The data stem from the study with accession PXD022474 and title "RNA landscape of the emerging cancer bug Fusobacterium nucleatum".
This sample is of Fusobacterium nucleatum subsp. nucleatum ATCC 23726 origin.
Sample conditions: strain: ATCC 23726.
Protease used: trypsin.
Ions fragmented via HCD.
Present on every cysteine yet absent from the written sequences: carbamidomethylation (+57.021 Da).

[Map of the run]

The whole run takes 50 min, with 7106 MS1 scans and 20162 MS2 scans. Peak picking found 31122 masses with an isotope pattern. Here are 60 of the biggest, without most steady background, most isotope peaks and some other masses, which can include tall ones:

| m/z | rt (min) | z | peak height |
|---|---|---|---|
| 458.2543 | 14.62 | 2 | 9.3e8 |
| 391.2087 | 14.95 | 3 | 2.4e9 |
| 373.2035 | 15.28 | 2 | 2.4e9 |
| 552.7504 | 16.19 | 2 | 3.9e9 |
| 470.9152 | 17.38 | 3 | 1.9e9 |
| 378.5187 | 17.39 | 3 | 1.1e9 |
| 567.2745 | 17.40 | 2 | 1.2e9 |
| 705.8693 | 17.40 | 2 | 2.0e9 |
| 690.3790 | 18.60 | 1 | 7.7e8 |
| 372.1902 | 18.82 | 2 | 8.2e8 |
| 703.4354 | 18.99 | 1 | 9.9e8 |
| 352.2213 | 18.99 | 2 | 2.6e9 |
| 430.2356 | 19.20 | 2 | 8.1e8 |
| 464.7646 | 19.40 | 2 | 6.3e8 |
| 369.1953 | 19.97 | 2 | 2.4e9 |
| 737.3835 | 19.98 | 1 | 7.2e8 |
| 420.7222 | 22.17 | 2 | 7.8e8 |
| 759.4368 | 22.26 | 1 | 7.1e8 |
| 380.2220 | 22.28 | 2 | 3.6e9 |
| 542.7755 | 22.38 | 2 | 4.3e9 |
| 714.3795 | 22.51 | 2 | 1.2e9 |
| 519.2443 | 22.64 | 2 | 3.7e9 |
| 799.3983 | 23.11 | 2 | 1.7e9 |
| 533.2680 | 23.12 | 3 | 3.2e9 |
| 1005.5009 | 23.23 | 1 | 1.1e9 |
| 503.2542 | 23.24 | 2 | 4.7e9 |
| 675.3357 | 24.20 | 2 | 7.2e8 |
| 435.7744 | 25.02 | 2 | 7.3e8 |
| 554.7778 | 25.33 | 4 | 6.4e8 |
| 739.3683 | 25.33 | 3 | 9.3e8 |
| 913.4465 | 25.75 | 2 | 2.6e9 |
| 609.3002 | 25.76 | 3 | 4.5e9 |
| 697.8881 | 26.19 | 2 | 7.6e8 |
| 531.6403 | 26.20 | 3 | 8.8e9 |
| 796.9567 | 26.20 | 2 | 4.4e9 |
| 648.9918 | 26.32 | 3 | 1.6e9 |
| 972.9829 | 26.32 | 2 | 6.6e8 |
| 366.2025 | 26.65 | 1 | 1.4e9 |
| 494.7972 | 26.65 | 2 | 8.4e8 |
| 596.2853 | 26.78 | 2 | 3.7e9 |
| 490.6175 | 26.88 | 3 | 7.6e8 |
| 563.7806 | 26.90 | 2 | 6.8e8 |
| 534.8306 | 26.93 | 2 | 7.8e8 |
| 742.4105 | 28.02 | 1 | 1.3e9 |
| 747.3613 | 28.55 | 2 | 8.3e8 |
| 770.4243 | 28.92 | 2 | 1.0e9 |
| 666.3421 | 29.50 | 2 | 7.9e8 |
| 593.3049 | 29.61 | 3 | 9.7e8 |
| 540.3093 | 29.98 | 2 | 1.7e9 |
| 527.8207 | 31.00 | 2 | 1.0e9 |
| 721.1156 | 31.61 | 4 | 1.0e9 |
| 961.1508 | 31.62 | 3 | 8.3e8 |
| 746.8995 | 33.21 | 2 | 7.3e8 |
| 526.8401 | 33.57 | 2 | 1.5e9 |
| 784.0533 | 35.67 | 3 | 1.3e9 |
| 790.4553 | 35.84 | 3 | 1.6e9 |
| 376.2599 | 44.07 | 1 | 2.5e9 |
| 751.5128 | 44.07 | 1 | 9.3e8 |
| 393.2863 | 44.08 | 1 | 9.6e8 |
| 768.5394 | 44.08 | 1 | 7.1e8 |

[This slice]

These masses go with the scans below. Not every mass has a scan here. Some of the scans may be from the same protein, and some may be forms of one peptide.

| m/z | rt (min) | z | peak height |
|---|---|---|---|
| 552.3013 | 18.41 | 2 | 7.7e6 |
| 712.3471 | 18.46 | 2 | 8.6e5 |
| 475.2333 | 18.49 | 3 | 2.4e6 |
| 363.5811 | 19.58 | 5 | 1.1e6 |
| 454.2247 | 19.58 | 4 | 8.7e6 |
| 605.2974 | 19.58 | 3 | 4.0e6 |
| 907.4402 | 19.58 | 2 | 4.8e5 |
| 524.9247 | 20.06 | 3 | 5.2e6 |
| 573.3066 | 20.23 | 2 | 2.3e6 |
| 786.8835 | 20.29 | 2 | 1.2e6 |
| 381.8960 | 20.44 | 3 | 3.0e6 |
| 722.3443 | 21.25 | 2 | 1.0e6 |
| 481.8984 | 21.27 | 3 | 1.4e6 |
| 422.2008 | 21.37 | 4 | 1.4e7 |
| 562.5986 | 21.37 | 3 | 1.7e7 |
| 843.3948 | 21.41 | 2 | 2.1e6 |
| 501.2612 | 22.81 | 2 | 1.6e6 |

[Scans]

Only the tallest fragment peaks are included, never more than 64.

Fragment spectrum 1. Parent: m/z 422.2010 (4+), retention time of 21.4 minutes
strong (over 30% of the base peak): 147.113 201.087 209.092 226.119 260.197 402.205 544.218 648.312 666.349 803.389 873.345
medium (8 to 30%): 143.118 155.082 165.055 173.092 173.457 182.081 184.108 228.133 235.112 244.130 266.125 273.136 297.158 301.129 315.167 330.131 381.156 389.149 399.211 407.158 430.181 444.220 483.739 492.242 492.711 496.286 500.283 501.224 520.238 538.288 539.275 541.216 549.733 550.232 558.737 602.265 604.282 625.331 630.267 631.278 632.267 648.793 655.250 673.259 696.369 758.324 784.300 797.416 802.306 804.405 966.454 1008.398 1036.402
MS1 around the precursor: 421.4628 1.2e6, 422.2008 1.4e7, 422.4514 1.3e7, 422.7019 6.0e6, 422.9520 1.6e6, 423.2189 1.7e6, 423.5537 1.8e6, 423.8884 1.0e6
Assignments: 147.113 (y1); 235.112 (a2); 260.197 (y2); 315.167 (internal DKA); 330.131 (internal AEE); 402.205 (y6^2); 407.158 (internal QDY); 444.220 (b4-H2O); 483.739 (y7^2); 520.238 (internal QDYL); 538.288 (y4); 544.218 (internal YHQD); 632.267 (b10^2); 666.349 (y5); 966.454 (y7)
Leading candidate: FDKAEEYHQDYLK
Certainty: 99%

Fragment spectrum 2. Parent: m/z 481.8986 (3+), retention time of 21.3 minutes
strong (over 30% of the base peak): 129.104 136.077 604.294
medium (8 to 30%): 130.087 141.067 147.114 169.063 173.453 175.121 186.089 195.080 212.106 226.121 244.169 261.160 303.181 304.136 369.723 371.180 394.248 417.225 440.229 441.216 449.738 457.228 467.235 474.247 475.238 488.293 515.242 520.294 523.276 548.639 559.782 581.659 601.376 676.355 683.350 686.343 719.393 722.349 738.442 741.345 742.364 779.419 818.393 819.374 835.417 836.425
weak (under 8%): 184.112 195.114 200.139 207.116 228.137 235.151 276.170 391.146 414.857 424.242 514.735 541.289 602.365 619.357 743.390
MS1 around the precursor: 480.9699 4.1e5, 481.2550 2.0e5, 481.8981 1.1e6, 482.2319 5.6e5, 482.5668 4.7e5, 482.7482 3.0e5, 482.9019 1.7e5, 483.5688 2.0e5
Assignments: 129.104 (y1-H2O); 130.087 (y1-NH3); 136.077 (immonium Y); 147.114 (y1); 184.112 (a2); 195.080 (b2-NH3); 212.106 (b2); 261.160 (y2); 369.723 (y6^2); 449.738 (y7^2); 488.293 (y4); 559.782 (y9^2); 601.376 (y5); 722.349 (p^2); 738.442 (y6)
Leading candidate: NPNGYCHINLNK
Certainty: 99%

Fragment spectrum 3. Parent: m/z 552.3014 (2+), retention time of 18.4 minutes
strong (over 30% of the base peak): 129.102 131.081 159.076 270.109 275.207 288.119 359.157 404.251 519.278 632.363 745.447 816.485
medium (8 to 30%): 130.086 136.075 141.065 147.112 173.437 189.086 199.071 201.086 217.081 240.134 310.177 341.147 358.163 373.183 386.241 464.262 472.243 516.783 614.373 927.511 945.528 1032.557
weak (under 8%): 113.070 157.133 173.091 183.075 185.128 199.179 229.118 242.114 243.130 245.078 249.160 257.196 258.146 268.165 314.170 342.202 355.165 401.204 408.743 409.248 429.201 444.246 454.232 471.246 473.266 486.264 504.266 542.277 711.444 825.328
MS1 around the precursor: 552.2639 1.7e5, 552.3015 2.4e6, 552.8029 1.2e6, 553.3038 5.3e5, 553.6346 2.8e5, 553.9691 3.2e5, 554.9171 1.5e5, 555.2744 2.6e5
Assignments: 129.102 (y1-H2O); 130.086 (y1-NH3); 131.081 (a2); 141.065 (b2-H2O); 147.112 (y1); 157.133 (internal AI-CO); 159.076 (b2); 173.091 (internal EA-CO); 183.075 (internal EA-H2O); 185.128 (internal AI); 189.086 (internal SE-CO); 199.071 (internal SE-H2O); 201.086 (internal EA); 217.081 (internal SE); 229.118 (internal ID); 240.134 (internal EK-H2O); 245.078 (internal DE); 257.196 (y2-H2O); 258.146 (internal EK); 270.109 (b3-H2O); 275.207 (y2); 288.119 (b3); 314.170 (internal EAI); 341.147 (b4-H2O); 342.202 (internal IID); 358.163 (internal IDE); 359.157 (b4); 386.241 (y3-H2O); 401.204 (internal SEAI); 404.251 (y3); 408.743 (y7^2); 409.248 (y7^2 M+1); 444.246 (a5); 454.232 (b5-H2O); 464.262 (y8-H2O^2); 471.246 (internal IIDE); 472.243 (b5); 473.266 (y8^2); 516.783 (y9^2); 519.278 (y4); 632.363 (y5); 745.447 (y6); 816.485 (y7); 927.511 (y8-H2O); 945.528 (y8); 1032.557 (y9)
Leading candidate: ASEAIIDEKK
Certainty: 99%

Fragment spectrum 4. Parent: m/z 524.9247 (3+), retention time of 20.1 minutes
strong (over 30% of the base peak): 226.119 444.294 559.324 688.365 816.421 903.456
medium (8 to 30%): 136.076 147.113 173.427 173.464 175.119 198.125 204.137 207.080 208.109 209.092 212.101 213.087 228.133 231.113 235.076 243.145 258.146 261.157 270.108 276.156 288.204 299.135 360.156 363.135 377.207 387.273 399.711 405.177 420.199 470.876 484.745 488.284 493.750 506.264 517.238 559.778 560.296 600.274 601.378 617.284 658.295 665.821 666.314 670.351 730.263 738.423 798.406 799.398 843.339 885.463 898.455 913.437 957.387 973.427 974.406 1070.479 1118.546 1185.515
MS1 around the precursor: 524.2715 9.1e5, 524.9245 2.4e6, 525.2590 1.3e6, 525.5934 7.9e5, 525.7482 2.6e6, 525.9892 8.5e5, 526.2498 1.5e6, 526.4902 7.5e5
Compared with scan 2, this peptide measures about 129.08 Da heavier. The peaks in common include that scan's y1, y2, y4, y5 and y9^2.
Assignments: 136.076 (immonium Y); 147.113 (y1); 226.119 (b2-NH3); 243.145 (b2); 261.157 (y2); 270.108 (internal PN(deam)G); 488.284 (y4); 559.778 (y9^2); 600.274 (b10^2); 601.378 (y5); 617.284 (y10^2); 658.295 (b6-NH3); 665.821 (y11^2); 730.263 (internal PN(deam)GYCH); 738.423 (y6); 898.455 (y7); 1118.546 (y9)
Leading candidate: KNPN(deam)GYCHINLNK
Certainty: 99%

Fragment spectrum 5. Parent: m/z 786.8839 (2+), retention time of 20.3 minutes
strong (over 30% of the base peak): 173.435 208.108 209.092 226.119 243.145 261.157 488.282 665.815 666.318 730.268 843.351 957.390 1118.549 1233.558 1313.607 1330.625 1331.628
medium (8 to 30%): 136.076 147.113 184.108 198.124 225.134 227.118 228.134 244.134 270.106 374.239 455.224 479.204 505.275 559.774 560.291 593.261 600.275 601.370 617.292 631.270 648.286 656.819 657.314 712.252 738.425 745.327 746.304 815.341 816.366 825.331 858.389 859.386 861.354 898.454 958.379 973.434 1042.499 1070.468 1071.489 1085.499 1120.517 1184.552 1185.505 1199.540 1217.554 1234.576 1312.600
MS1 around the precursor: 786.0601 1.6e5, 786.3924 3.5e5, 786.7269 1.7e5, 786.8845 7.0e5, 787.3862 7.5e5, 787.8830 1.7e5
Same neutral mass as scan 4, in a different charge state and at about the same time. Recurring here: scan 4's y4, y5, y6, y7, y9, y9^2, y10^2 and y11^2.
Assignments: 136.076 (immonium Y); 147.113 (y1); 225.134 (b2-H2O); 226.119 (b2-NH3); 228.134 (internal IN); 243.145 (b2); 261.157 (y2); 374.239 (y3); 455.224 (b4); 488.282 (y4); 559.774 (y9^2); 600.275 (b10^2); 601.370 (y5); 617.292 (y10^2); 648.286 (b11-NH3^2); 656.819 (b11^2); 657.314 (y11-NH3^2); 665.815 (y11^2); 666.318 (y11^2 M+1); 738.425 (y6); 898.454 (y7); 1085.499 (b9); 1118.549 (y9); 1199.540 (b10); 1233.558 (y10); 1312.600 (b11); 1313.607 (y11-NH3); 1330.625 (y11); 1331.628 (y11 M+1)
Leading candidate: KNPN(deam)GYCHINLNK
Certainty: 99%

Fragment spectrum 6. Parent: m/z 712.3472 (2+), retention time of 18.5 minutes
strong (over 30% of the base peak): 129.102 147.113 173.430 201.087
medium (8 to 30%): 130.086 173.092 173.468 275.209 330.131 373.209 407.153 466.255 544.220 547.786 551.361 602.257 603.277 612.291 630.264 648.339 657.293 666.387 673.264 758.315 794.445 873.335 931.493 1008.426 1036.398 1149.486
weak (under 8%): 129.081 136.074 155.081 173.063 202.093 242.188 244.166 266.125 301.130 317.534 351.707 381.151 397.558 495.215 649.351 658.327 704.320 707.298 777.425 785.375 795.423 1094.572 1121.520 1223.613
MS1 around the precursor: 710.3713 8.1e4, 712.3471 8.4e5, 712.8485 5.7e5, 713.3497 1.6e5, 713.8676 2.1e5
Assignments: 129.102 (y1-H2O); 130.086 (y1-NH3); 136.074 (immonium Y); 147.113 (y1); 173.092 (a2); 201.087 (b2); 242.188 (internal LK); 266.125 (internal HQ); 275.209 (y2); 301.130 (internal YH); 330.131 (b3); 381.151 (internal HQD); 466.255 (y7^2); 544.220 (internal YHQD); 547.786 (y8^2); 551.361 (y4); 602.257 (a5); 630.264 (b5); 649.351 (y5-NH3); 666.387 (y5); 758.315 (b6); 777.425 (y6-NH3); 794.445 (y6); 873.335 (b7); 931.493 (y7); 1036.398 (b8); 1094.572 (y8); 1149.486 (b9); 1223.613 (y9)
Leading candidate: AEEYHQDYLKK
Certainty: 99%

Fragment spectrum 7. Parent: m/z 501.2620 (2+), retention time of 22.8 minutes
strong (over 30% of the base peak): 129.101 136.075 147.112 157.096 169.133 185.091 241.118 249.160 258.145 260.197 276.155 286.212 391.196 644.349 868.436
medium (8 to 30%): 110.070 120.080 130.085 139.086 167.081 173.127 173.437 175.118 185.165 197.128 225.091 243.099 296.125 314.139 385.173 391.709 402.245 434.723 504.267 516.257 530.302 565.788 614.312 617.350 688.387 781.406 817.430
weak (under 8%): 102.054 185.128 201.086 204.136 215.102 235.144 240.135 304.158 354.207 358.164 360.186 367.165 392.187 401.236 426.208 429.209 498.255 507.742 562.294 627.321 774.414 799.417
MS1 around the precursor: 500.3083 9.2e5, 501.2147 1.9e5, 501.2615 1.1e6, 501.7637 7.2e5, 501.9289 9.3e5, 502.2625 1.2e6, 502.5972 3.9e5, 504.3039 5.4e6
Assignments: 102.054 (immonium E); 129.101 (y1-H2O); 130.085 (y1-NH3); 147.112 (y1); 157.096 (a2); 167.081 (b2-H2O); 185.091 (b2); 258.145 (y2-H2O); 276.155 (y2); 296.125 (b3-H2O); 314.139 (b3); 367.165 (b4-H2O); 385.173 (b4); 498.255 (b5); 504.267 (y4); 617.350 (y5); 688.387 (y6); 799.417 (y7-H2O); 817.430 (y7)
Leading candidate: (+26)-ASEAIIDEK
Certainty: 85%
Close rivals: something else (confidence 15%)

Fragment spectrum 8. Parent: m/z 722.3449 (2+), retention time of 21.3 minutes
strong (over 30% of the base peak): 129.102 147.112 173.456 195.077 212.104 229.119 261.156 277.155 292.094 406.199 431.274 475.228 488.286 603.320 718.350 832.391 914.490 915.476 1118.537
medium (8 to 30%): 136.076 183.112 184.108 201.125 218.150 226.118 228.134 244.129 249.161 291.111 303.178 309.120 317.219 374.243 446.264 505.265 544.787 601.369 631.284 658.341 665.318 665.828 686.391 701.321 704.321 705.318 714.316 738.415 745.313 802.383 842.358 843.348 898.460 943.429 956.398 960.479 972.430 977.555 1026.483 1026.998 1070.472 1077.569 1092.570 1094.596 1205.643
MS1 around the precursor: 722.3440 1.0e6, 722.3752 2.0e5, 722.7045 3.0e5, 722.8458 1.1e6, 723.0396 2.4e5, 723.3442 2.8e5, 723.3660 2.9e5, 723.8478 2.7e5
The same neutral mass as scan 2, at another charge and at about the same time. Shared peaks include scan 2's b2, y1, y2, y4 and y5.
Assignments: 129.102 (y1-H2O); 136.076 (immonium Y); 147.112 (y1); 184.108 (a2); 195.077 (b2-NH3); 212.104 (b2); 244.129 (y2-NH3); 261.156 (y2); 309.120 (b3-NH3); 374.243 (y3); 488.286 (y4); 601.369 (y5); 665.318 (y11^2); 738.415 (y6); 898.460 (y7); 956.398 (b8); 1118.537 (y9)
Leading candidate: NPNGYCHINLNK
Certainty: 99%

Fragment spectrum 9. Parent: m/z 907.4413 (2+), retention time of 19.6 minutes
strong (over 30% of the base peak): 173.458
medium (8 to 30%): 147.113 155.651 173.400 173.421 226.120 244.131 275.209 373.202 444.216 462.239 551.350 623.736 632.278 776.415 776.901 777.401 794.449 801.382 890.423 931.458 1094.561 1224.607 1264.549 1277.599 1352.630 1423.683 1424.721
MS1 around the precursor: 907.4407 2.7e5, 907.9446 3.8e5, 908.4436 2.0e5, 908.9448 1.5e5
Compared with scan 1, the neutral mass is about 128.09 Da heavier. The peaks in common include that scan's b10^2 and y1. Shifted by that mass: that scan's y5 to 794.449 (y6 here), y7 to 1094.561 (y8 here).
Assignments: 147.113 (y1); 244.131 (internal DK); 275.209 (y2); 444.216 (b4-H2O); 462.239 (b4); 551.350 (y4); 632.278 (b10^2); 776.415 (y6-H2O); 777.401 (y6-NH3); 794.449 (y6); 1094.561 (y8); 1352.630 (y10); 1423.683 (y11)
Leading candidate: FDKAEEYHQDYLKK
Certainty: 99%

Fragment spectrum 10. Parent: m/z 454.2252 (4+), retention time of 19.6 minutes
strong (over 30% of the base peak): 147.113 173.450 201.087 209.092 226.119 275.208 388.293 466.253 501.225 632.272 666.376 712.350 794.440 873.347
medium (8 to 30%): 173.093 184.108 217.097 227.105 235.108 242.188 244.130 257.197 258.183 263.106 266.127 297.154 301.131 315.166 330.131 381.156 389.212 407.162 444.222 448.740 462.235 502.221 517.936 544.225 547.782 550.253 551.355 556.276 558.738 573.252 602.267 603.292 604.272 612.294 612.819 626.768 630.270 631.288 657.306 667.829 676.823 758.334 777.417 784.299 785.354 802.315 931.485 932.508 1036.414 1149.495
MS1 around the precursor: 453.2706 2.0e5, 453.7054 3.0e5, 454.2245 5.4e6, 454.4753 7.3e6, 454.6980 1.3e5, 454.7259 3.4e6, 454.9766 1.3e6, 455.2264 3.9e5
Same neutral mass as scan 9, at another charge and at about the same time. Recurring here: scan 9's b4, b10^2, y1, y2, y4 and y6.
Assignments: 147.113 (y1); 173.093 (internal AE-CO); 201.087 (internal AE); 235.108 (a2); 242.188 (internal LK); 244.130 (internal DK); 257.197 (y2-H2O); 258.183 (y2-NH3); 263.106 (b2); 266.127 (internal HQ); 275.208 (y2); 301.131 (internal YH); 315.166 (internal DKA); 330.131 (internal AEE); 388.293 (y3); 389.212 (y6-NH3^2); 444.222 (b4-H2O); 462.235 (b4); 466.253 (y7^2); 502.221 (b8-NH3^2); 517.936 (y12^3); 547.782 (y8^2); 551.355 (y4); 556.276 (y13^3); 603.292 (y9-H2O^2); 612.294 (y9^2); 632.272 (b10^2); 666.376 (y5); 667.829 (y10-H2O^2); 676.823 (y10^2); 712.350 (y11^2); 777.417 (y6-NH3); 794.440 (y6); 931.485 (y7)
Leading candidate: FDKAEEYHQDYLKK
Certainty: 99%

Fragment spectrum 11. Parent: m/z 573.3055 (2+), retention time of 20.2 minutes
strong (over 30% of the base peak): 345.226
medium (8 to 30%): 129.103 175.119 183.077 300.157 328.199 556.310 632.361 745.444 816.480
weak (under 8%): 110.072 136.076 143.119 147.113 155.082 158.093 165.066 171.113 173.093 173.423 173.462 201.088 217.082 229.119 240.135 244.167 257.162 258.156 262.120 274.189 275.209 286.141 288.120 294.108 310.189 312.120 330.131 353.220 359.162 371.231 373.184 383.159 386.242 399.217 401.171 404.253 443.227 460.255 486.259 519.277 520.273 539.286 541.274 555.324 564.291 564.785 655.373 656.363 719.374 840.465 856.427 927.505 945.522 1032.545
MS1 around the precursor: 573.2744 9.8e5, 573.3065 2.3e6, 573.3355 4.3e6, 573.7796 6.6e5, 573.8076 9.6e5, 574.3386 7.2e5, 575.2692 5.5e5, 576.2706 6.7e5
Relative to scan 3, the neutral mass is about 42.01 Da heavier. Shared peaks include that scan's y2, y3, y4, y5, y6, y7, y8 and y9. Shifted by that mass: that scan's b2 to 201.088, b3 to 330.131, b4 to 401.171.
Assignments: 129.103 (y1-H2O); 147.113 (y1); 173.093 (a2); 183.077 (b2-H2O); 201.088 (b2); 275.209 (y2); 288.120 (internal SEA); 312.120 (b3-H2O); 330.131 (b3); 383.159 (b4-H2O); 386.242 (y3-H2O); 401.171 (b4); 404.253 (y3); 486.259 (internal IDEK); 519.277 (y4); 564.291 (p-H2O^2); 564.785 (p-NH3^2); 632.361 (y5); 745.444 (y6); 816.480 (y7); 927.505 (y8-H2O); 945.522 (y8); 1032.545 (y9)
Leading candidate: (ac)-ASEAIIDEKK
Certainty: 85%
Close rivals: something else (confidence 15%)

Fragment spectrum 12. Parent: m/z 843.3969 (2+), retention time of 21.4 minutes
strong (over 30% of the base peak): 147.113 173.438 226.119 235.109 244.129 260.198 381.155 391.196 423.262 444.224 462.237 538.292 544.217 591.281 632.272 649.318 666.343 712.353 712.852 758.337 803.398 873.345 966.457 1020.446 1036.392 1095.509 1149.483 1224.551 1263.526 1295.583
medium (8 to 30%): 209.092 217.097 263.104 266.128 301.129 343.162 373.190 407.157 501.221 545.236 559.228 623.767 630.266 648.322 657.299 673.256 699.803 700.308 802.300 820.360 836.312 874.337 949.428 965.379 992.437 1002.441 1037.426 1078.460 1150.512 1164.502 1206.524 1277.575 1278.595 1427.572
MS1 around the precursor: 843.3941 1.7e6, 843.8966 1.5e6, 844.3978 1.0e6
The same neutral mass as scan 1, at another charge and at about the same time. Recurring here: scan 1's b10^2, y1, y2, y4, y5 and y7.
Assignments: 147.113 (y1); 235.109 (a2); 244.129 (internal DK); 260.198 (y2); 263.104 (b2); 301.129 (internal YH); 373.190 (b3-H2O); 381.155 (internal HQD); 391.196 (b3); 407.157 (internal QDY); 423.262 (y3); 444.224 (b4-H2O); 462.237 (b4); 538.292 (y4); 544.217 (internal YHQD); 591.281 (b5); 623.767 (b10-NH3^2); 632.272 (b10^2); 648.322 (y5-H2O); 649.318 (y5-NH3); 666.343 (y5); 712.353 (y11^2); 712.852 (y11^2 M+1); 803.398 (y6); 949.428 (y7-NH3); 966.457 (y7); 1002.441 (b8-H2O); 1020.446 (b8); 1095.509 (y8); 1206.524 (y9-H2O); 1224.551 (y9); 1263.526 (b10); 1277.575 (y10-H2O); 1295.583 (y10)
Leading candidate: FDKAEEYHQDYLK
Certainty: 99%

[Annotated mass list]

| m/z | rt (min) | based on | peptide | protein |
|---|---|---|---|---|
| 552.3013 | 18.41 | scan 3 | ASEAIIDEKK | msrB |
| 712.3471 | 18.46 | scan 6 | AEEYHQDYLKK | msrB |
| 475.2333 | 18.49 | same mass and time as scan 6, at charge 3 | AEEYHQDYLKK | msrB |
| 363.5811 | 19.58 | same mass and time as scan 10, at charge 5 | FDKAEEYHQDYLKK | msrB |
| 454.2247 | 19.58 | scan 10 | FDKAEEYHQDYLKK | msrB |
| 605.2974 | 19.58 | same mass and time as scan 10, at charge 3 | FDKAEEYHQDYLKK | msrB |
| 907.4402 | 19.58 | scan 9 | FDKAEEYHQDYLKK | msrB |
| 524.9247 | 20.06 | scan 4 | KNPN(deam)GYCHINLNK | msrB |
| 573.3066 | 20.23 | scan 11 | (ac)-ASEAIIDEKK | msrB |
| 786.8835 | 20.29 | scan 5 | KNPN(deam)GYCHINLNK | msrB |
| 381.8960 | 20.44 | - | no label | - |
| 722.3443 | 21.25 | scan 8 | NPNGYCHINLNK | msrB |
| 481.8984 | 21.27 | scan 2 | NPNGYCHINLNK | msrB |
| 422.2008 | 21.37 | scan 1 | FDKAEEYHQDYLK | msrB |
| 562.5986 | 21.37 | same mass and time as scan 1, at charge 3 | FDKAEEYHQDYLK | msrB |
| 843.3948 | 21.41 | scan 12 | FDKAEEYHQDYLK | msrB |
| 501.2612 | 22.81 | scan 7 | (+26)-ASEAIIDEK | msrB |

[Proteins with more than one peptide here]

- Scans 1, 2, 3, 4, 5, 6, 7, 8, 9, 10, 11 and 12: 7 peptides of Multifunctional fusion protein (msrB, D5RDT2). These scans cover residues 314-349 of its 494 residues.